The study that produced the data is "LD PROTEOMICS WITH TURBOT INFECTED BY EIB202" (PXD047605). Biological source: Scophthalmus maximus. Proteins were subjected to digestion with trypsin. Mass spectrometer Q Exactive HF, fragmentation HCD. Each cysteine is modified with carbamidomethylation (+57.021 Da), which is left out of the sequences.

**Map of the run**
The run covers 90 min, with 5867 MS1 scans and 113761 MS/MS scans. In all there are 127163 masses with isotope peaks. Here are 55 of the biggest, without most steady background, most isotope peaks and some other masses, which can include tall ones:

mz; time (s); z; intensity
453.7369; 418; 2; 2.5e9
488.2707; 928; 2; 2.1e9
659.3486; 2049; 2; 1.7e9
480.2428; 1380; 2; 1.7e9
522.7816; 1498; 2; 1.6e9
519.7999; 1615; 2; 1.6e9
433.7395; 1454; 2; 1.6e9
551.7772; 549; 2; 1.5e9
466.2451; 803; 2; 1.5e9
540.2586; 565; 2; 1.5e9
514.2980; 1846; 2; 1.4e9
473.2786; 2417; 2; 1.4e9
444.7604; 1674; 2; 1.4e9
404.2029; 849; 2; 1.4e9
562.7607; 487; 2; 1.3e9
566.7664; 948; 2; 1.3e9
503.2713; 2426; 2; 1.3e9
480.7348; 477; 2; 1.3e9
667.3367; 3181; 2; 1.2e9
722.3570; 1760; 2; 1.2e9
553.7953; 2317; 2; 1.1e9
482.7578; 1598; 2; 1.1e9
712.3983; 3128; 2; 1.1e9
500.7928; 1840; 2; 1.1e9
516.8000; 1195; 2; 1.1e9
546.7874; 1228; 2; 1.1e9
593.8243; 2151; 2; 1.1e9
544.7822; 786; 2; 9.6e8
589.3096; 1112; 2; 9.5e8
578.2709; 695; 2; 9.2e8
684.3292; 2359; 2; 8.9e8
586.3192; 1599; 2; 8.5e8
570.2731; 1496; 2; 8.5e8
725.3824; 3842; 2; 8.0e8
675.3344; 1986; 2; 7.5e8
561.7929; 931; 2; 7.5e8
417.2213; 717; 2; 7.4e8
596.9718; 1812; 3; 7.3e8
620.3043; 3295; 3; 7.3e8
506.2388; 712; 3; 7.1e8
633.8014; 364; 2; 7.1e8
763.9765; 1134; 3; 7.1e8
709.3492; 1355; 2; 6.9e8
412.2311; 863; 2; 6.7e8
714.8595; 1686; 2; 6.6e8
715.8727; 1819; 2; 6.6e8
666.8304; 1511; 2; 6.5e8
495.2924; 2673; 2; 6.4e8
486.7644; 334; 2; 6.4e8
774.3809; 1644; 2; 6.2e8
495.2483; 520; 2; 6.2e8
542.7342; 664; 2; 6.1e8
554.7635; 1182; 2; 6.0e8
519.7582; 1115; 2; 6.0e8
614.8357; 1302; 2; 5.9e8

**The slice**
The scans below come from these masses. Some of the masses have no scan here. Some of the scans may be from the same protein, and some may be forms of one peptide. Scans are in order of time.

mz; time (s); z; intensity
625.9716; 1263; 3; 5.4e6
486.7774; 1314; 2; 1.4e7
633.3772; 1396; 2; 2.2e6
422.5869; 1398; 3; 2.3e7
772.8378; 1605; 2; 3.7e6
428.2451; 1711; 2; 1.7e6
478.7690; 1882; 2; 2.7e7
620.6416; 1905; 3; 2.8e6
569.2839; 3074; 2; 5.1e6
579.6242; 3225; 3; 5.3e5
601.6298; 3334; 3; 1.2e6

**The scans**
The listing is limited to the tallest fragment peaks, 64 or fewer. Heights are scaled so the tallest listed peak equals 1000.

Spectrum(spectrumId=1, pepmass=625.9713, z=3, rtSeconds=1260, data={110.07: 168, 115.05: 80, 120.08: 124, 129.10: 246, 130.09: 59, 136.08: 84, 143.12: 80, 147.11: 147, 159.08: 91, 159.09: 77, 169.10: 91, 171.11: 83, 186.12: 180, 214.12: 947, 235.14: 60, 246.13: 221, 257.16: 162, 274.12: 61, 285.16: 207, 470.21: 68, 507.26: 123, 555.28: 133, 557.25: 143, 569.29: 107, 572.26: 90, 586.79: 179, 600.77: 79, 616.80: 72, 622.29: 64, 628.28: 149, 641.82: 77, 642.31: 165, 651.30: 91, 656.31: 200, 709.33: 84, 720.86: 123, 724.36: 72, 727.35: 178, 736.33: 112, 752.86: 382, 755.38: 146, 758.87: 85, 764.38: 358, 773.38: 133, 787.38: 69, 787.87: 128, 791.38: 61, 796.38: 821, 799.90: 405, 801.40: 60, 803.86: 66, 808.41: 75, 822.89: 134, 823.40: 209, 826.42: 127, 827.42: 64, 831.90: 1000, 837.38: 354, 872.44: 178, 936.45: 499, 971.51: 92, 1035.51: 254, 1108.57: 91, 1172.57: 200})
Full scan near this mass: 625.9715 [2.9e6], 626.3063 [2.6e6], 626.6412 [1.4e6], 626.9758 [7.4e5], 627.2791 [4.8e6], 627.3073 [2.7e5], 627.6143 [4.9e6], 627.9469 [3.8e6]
Fragment annotation: {"y1": 147.11, "y4": 507.26, "y5": 622.29, "y6": 736.33, "y7": 837.38, "y8": 936.45, "y9": 1035.51, "y10": 1172.57, "y10 2+": 586.79, "y12 2+": 724.36, "y13 2+": 752.86, "y14 2+": 796.38, "y15 2+": 831.90, "b2": 115.05, "b3": 214.12, "b4": 285.16, "y1-H2O": 129.10, "y1-NH3": 130.09, "y7-CH4SO": 773.38, "y8-CH4SO": 872.44, "y10-CH4SO": 1108.57, "y11-H2O 2+": 641.82, "y11-NH3 2+": 642.31, "y13-CH4SO 2+": 720.86, "y14-CH4SO 2+": 764.38, "y14-H2O 2+": 787.38, "y14-NH3 2+": 787.87, "y15-CH4SO 2+": 799.90, "y15-H2O 2+": 822.89, "a3": 186.12, "a4": 257.16, "int VA-CO": 143.12, "int AS": 159.08, "int VA": 171.11, "int GFQH": 470.21, "immonium H": 110.07, "immonium F": 120.08, "y15-H2O 2+ iso1": 823.40}
Likeliest peptide: GGVASGFQHVVTNDM[+15.9949]NVK (confidence 99%)
Source protein: Scinderin like b (scinlb, A0A8D3DUL0)

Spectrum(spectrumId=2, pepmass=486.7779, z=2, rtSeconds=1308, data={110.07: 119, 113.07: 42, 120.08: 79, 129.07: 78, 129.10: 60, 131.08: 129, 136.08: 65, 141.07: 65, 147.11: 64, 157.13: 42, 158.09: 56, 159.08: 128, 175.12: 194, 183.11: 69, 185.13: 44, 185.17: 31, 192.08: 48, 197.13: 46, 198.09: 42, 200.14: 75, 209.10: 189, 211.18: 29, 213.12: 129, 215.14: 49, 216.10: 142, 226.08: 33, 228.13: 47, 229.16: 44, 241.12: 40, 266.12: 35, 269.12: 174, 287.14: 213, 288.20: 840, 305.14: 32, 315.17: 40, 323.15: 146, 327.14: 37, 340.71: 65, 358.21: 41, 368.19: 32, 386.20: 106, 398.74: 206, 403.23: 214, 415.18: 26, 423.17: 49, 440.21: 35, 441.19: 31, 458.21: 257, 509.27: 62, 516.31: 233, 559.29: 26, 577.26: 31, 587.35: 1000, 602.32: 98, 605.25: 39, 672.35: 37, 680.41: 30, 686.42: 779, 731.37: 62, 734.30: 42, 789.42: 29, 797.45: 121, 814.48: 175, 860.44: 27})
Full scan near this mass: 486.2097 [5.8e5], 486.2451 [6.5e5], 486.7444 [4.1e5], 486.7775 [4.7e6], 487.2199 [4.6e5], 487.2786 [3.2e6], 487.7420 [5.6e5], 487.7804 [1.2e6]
Fragment annotation: {"y1": 175.12, "y2": 288.20, "y3": 403.23, "y4": 516.31, "y5": 587.35, "y6": 686.42, "y7": 814.48, "b2": 159.08, "b3": 287.14, "b4": 386.20, "y1-NH3": 158.09, "y7-NH3": 797.45, "y7-H2O 2+": 398.74, "b2-H2O": 141.07, "b3-H2O": 269.12, "b4-H2O": 368.19, "b5-NH3": 440.21, "a2": 131.08, "a4": 358.21, "int AI-CO": 157.13, "int AI": 185.13, "int SQ-H2O": 198.09, "int QV-CO": 200.14, "int SQ": 216.10, "int QV": 228.13, "int SQV": 315.17}
Likeliest peptide: ASQVAIDIR (confidence 99%)
Source protein: Scinderin like b (scinlb, A0A8D3DUL0)

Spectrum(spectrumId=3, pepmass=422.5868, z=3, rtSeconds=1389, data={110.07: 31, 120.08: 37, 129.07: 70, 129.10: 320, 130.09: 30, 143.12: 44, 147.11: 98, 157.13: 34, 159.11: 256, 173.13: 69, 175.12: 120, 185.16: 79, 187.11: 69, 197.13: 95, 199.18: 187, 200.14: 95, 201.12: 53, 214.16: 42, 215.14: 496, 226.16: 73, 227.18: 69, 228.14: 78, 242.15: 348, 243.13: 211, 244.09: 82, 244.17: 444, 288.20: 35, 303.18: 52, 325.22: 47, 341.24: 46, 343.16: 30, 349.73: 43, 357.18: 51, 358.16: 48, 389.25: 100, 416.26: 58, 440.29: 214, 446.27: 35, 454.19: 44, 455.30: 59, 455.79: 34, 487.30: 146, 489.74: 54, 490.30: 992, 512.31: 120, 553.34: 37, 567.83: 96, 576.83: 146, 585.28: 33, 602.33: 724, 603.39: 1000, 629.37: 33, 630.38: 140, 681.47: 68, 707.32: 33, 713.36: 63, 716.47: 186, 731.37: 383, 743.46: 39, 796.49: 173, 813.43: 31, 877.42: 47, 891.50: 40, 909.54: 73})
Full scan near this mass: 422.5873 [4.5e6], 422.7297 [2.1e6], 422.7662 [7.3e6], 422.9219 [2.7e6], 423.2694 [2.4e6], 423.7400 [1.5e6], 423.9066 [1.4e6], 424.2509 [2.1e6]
Fragment annotation: {"y1": 147.11, "y2": 244.17, "y4": 440.29, "y6": 681.47, "y6 2+": 341.24, "y7": 796.49, "y8 2+": 455.30, "y9 2+": 512.31, "y10 2+": 576.83, "b2": 243.13, "b3": 357.18, "y1-H2O": 129.10, "y1-NH3": 130.09, "y2-H2O": 226.16, "y3-H2O": 325.22, "y10-H2O 2+": 567.83, "a2": 215.14}
Likeliest peptide: IENLDLKPVPK (confidence 99%)
Source protein: Scinderin like b (scinlb, A0A8D3DUL0)
Probable co-eluting peptide: LEDALQR [z=2] - y1 175.12, y2 303.18, b3 358.16, y3 416.26, y4 487.30, y5 602.33, y6 731.37

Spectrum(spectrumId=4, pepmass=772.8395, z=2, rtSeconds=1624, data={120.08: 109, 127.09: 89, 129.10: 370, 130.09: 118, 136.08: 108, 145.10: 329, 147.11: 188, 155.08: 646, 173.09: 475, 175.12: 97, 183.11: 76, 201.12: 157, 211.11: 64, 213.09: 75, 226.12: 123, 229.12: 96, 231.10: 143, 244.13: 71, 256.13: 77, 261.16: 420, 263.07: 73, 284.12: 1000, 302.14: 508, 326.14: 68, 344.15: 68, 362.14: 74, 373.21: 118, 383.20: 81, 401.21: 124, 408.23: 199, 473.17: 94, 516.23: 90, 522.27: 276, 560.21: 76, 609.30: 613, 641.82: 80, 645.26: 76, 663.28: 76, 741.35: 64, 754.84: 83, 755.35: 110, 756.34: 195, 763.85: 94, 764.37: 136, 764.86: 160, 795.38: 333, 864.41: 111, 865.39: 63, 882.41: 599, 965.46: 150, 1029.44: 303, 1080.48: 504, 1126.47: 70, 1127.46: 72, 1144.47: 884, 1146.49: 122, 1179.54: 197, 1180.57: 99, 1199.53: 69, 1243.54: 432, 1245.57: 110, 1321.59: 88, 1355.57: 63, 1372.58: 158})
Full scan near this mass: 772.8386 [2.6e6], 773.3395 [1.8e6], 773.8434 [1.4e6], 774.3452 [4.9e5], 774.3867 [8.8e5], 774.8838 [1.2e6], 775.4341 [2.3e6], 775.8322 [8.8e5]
Fragment annotation: {"y1": 147.11, "y2": 261.16, "y3": 408.23, "y4": 522.27, "y5": 609.30, "y6": 795.38, "y7": 882.41, "y8": 1029.44, "y9": 1144.47, "y10": 1243.54, "y11": 1372.58, "b2": 173.09, "b3": 302.14, "b4": 401.21, "b5": 516.23, "y1-H2O": 129.10, "y1-NH3": 130.09, "y2-NH3": 244.13, "y7-H2O": 864.41, "y7-NH3": 865.39, "y9-CH4SO": 1080.48, "y9-H2O": 1126.47, "y10-CH4SO": 1179.54, "y11-NH3": 1355.57, "b2-H2O": 155.08, "b3-H2O": 284.12, "b4-H2O": 383.20, "b6-H2O": 645.26, "a2": 145.10, "a4": 373.21, "int EV-CO": 201.12, "int EV-H2O": 211.11, "int TE-H2O": 213.09, "int EV": 229.12, "int TE": 231.10, "int DM[+15.9949]": 263.07, "int EVD-H2O": 326.14, "int EVD": 344.15, "int VDM[+15.9949]": 362.14, "immonium F": 120.08, "y9-H2O iso1": 1127.46}
Likeliest peptide: ATEVDM[+15.9949]SWSNFNK (confidence 99%)
Source protein: Scinderin like b (scinlb, A0A8D3DUL0)

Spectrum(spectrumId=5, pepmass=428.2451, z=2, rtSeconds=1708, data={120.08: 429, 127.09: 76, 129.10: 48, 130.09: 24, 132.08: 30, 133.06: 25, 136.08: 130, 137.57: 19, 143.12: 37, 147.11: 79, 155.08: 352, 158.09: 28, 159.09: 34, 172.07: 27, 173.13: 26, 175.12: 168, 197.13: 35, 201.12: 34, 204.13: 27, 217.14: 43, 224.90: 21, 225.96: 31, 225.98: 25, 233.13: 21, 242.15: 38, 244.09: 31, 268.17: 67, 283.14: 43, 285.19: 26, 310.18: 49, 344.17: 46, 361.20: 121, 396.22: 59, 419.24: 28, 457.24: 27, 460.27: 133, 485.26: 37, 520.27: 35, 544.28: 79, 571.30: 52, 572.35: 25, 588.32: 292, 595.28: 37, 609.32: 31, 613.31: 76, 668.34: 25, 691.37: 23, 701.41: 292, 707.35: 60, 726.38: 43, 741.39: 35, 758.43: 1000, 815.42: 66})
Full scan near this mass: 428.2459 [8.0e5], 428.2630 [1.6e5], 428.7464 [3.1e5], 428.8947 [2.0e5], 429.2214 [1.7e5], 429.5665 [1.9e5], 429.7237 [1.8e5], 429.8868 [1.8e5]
Fragment annotation: {"y1": 175.12, "y2": 361.20, "y3": 460.27, "y4": 588.32, "y5": 701.41, "y6": 758.43, "b2": 155.08, "b3": 268.17, "b4": 396.22, "y1-NH3": 158.09, "y2-NH3": 344.17, "y4-NH3": 571.30, "a2": 127.09, "precursor-H2O 2+": 419.24, "int LQ": 242.15, "immonium W": 159.09}
Likeliest peptide: PGLQVWR (confidence 99%)
Source protein: Scinderin like b (scinlb, A0A8D3DUL0)

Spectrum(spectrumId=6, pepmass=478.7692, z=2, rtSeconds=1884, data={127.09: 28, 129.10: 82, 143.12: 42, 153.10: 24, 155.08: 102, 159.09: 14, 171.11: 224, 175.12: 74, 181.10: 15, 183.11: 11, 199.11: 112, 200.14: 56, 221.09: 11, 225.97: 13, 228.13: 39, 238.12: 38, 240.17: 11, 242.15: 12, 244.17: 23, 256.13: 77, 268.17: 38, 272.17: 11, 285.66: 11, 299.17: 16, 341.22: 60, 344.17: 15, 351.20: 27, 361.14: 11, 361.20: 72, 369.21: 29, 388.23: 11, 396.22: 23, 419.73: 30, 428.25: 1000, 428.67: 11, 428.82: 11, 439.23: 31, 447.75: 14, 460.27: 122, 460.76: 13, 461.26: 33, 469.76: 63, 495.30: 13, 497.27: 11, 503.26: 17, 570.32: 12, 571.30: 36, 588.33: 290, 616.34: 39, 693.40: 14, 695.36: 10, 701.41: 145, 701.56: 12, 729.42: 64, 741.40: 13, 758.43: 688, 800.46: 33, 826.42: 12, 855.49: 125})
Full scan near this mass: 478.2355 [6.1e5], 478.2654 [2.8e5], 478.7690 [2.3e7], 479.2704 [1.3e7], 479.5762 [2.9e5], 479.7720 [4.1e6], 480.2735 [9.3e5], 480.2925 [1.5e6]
Relative to scan 5, the neutral mass is about 101.05 Da heavier. Shared peaks include scan 5's y1, y2, y3, y4, y5 and y6. Moved by the same mass: that scan's b2 to 256.13 (b3 here), b3 to 369.21 (b4 here), b4 to 497.27 (b5 here).
Fragment annotation: {"y1": 175.12, "y2": 361.20, "y3": 460.27, "y4": 588.33, "y5": 701.41, "y5 2+": 351.20, "y6": 758.43, "y7": 855.49, "y7 2+": 428.25, "b2": 199.11, "b3": 256.13, "b4": 369.21, "b5": 497.27, "y2-NH3": 344.17, "y4-NH3": 571.30, "y6-NH3": 741.40, "y7-NH3 2+": 419.73, "b2-H2O": 181.10, "b3-H2O": 238.12, "a2": 171.11, "a3": 228.13, "a4": 341.22, "precursor-H2O 2+": 469.76, "int PG-CO": 127.09, "int PG": 155.08, "int LQ": 242.15, "int PGL": 268.17, "int GLQ": 299.17, "int PGLQ": 396.22, "immonium W": 159.09}
Likeliest peptide: TPGLQVWR (confidence 99%)
Source protein: Scinderin like b (scinlb, A0A8D3DUL0)

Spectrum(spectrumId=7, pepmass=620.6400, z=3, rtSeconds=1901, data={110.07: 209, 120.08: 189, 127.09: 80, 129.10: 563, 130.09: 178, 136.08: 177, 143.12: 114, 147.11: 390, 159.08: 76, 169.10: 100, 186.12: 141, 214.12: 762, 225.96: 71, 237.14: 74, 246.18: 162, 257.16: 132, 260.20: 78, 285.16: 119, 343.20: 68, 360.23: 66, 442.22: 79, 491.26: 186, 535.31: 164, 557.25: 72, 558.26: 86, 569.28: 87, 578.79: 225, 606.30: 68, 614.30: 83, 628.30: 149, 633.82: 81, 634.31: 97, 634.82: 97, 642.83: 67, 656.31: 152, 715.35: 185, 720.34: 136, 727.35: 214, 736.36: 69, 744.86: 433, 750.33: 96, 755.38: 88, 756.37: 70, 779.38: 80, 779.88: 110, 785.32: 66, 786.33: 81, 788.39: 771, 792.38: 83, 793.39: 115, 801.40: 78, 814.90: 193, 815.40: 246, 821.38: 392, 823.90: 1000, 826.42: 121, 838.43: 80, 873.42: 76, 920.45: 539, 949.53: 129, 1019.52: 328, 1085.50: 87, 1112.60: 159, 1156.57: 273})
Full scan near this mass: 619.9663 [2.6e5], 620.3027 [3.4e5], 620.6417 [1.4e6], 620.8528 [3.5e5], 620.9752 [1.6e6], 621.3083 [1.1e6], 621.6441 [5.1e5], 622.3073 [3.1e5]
Relative to scan 1, the neutral mass is about 15.99 Da lighter. Shared peaks include that scan's b3, b4 and y1. Shifted by that mass: that scan's y4 to 491.26, y5 to 606.30, y6 to 720.34, y7 to 821.38, y8 to 920.45.
Fragment annotation: {"y1": 147.11, "y2": 246.18, "y3": 360.23, "y4": 491.26, "y5": 606.30, "y6": 720.34, "y7": 821.38, "y8": 920.45, "y9": 1019.52, "y10": 1156.57, "y10 2+": 578.79, "y11 2+": 642.83, "y13 2+": 744.86, "y14 2+": 788.39, "y15 2+": 823.90, "b3": 214.12, "b4": 285.16, "y1-H2O": 129.10, "y1-NH3": 130.09, "y3-NH3": 343.20, "y11-H2O 2+": 633.82, "y11-NH3 2+": 634.31, "y13-NH3 2+": 736.36, "y14-H2O 2+": 779.38, "y14-NH3 2+": 779.88, "y15-H2O 2+": 814.90, "y15-NH3 2+": 815.40, "b7-H2O": 558.26, "a3": 186.12, "a4": 257.16, "int AS": 159.08, "int HV": 237.14, "immonium H": 110.07, "immonium F": 120.08, "y11-NH3 2+ iso1": 634.82}
Likeliest peptide: GGVASGFQHVVTNDMNVK (confidence 99%)
Source protein: Scinderin like b (scinlb, A0A8D3DUL0)

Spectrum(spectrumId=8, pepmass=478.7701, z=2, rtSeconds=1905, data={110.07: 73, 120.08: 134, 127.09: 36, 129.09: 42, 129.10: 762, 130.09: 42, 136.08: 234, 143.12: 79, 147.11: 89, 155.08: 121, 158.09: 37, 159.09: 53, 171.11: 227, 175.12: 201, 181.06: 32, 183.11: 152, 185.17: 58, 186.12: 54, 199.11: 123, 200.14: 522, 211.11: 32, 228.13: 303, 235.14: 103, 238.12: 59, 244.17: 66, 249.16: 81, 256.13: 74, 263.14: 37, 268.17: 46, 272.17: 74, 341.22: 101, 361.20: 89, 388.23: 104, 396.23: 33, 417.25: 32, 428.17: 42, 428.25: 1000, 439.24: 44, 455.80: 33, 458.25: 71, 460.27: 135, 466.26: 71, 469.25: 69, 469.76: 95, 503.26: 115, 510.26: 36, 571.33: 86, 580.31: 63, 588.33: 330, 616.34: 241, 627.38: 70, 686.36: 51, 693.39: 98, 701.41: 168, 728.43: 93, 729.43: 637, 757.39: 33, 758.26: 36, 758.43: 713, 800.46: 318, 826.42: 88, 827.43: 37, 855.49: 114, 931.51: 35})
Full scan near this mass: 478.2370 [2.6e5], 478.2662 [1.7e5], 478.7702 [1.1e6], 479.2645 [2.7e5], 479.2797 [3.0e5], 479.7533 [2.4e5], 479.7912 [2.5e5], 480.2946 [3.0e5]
The same precursor as scan 6 and at about the same time. The peaks in common include that scan's y1, y2, y3, y4, y5, y6, y7 and y7 2+.
Fragment annotation: {"y1": 175.12, "y2": 361.20, "y3": 460.27, "y4": 588.33, "y5": 701.41, "y6": 758.43, "y7": 855.49, "y7 2+": 428.25, "b2": 199.11, "b3": 256.13, "y1-NH3": 158.09, "b3-H2O": 238.12, "a2": 171.11, "a3": 228.13, "precursor-H2O 2+": 469.76, "int PG-CO": 127.09, "int PG": 155.08, "int PGL": 268.17, "int LQV": 341.22, "int PGLQ": 396.23, "immonium W": 159.09}
Likeliest peptide: TPGLQVWR (confidence 99%)
Source protein: Scinderin like b (scinlb, A0A8D3DUL0)

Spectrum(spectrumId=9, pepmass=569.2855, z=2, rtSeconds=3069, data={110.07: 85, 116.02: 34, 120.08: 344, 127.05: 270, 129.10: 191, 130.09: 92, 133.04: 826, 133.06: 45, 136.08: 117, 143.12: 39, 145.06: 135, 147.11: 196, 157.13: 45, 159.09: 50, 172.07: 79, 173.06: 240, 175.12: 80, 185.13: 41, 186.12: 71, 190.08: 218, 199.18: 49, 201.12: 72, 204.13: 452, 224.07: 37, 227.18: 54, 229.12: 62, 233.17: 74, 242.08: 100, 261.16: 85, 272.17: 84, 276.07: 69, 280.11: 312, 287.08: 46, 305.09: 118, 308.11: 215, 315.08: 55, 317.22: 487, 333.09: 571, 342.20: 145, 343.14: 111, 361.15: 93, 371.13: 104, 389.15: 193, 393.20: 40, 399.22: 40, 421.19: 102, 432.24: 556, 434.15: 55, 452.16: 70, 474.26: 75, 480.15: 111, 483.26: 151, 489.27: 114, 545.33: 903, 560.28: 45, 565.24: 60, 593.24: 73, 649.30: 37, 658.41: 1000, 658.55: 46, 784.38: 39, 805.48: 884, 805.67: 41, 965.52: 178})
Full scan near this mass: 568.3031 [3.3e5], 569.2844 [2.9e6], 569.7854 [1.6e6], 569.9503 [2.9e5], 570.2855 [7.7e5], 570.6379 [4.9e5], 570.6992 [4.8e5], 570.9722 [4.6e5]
Fragment annotation: {"y1": 147.11, "y2": 204.13, "y3": 317.22, "y4": 432.24, "y5": 545.33, "y6": 658.41, "y7": 805.48, "y8": 965.52, "y8 2+": 483.26, "b2": 173.06, "b3": 333.09, "b4": 480.15, "b5": 593.24, "y1-H2O": 129.10, "y1-NH3": 130.09, "y2-H2O": 186.12, "y8-H2O 2+": 474.26, "b3-H2O": 315.08, "a2": 145.06, "a3": 305.09, "a4": 452.16, "a5": 565.24, "precursor-H2O 2+": 560.28, "int II-CO": 199.18, "int ID-CO": 201.12, "int II": 227.18, "int ID": 229.12, "int FI-CO": 233.17, "int FI": 261.16, "int DC": 276.07, "int CF-CO": 280.11, "int CF": 308.11, "int IID": 342.20, "int IDLG": 399.22, "int CFI": 421.19, "int FIID": 489.27, "immonium F": 120.08, "immonium C(cam)": 133.04}
Likeliest peptide: GDCFIIDLGK (confidence 99%)
Source protein: Scinderin like b (scinlb, A0A8D3DUL0)

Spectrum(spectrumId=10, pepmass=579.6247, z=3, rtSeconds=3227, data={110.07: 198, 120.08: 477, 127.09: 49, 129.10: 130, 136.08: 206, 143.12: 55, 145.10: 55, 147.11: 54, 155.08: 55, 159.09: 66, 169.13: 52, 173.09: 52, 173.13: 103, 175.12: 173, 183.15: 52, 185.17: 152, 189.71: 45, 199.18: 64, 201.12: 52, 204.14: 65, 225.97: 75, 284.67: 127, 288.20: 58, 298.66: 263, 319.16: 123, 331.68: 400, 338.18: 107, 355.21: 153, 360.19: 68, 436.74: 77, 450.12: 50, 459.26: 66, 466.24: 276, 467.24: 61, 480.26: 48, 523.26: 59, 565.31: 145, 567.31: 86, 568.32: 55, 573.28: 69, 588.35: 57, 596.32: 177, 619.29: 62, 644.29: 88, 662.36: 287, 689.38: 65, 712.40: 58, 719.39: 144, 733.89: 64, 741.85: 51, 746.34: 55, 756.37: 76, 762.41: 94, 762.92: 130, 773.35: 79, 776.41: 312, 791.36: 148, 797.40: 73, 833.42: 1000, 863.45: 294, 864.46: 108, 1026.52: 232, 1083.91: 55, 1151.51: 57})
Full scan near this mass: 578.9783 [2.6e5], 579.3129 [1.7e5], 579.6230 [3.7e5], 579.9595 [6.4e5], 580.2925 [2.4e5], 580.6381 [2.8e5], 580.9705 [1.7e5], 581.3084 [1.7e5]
Fragment annotation: {"y1": 175.12, "y2": 338.18, "y3": 466.24, "y4": 565.31, "y5": 662.36, "y5 2+": 331.68, "y6": 719.39, "y6 2+": 360.19, "y7": 776.41, "y8": 833.42, "b2": 173.09, "b6": 644.29, "b7": 791.36, "b2-H2O": 155.08, "b7-H2O": 773.35, "a2": 145.10, "immonium F": 120.08, "immonium Y": 136.08}
Likeliest peptide: ATQLDDFLGGGPVQYR (confidence 99%)
Source protein: Scinderin like b (scinlb, A0A8D3DUL0)

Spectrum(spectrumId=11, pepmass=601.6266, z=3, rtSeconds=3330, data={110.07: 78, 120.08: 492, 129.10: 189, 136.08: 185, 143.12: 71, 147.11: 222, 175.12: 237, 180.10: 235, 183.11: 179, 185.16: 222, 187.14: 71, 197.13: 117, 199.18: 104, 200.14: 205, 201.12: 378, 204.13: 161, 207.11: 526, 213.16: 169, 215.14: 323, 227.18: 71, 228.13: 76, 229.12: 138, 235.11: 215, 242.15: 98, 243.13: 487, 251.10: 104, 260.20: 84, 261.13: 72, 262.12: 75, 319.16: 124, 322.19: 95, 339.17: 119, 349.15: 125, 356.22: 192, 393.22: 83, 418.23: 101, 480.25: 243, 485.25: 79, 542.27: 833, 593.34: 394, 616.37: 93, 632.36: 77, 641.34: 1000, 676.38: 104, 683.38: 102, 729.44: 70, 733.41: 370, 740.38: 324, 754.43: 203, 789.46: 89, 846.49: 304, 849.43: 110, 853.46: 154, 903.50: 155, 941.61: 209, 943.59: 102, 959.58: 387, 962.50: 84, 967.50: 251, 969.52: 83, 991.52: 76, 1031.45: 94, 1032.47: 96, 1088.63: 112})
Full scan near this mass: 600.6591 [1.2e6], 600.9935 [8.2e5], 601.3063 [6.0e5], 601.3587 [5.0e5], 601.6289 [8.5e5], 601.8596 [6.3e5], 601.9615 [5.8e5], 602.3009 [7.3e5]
Fragment annotation: {"y1": 175.12, "y2": 322.19, "y3": 485.25, "y4": 542.27, "y5": 641.34, "y6": 754.43, "y8": 969.52, "b2": 229.12, "b3-H2O": 339.17, "b9-H2O": 1031.45, "a2": 201.12, "immonium F": 120.08, "immonium Y": 136.08}
Likeliest peptide: EVQNFESNTLVGYFR (confidence 99%)
Source protein: Scinderin like b (scinlb, A0A8D3DUL0)
Probable co-eluting peptide: SFNLM[+15.9949]LSAFR [z=2] - b2 235.11, b3 349.15, y3 393.22, y4 480.25, y5 593.34, y6 740.38, y7 853.46, y8 967.50

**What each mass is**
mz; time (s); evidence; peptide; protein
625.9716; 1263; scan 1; GGVASGFQHVVTNDM[+15.9949]NVK; scinlb
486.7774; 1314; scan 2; ASQVAIDIR; scinlb
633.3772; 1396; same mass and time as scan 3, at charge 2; IENLDLKPVPK; scinlb
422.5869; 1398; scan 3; IENLDLKPVPK; scinlb
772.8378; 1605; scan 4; ATEVDM[+15.9949]SWSNFNK; scinlb
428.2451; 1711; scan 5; PGLQVWR; scinlb
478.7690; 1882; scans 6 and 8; TPGLQVWR; scinlb
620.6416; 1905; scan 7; GGVASGFQHVVTNDMNVK; scinlb
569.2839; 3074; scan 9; GDCFIIDLGK; scinlb
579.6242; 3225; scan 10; ATQLDDFLGGGPVQYR; scinlb
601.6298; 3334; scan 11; EVQNFESNTLVGYFR; scinlb

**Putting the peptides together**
- Scans 1, 2, 3, 4, 5, 6, 7, 8, 9, 10 and 11: 9 peptides of Scinderin like b (scinlb, A0A8D3DUL0). These scans cover residues 77-95, 140-170, 189-206, 219-241 and 259-267 of its 794 residues.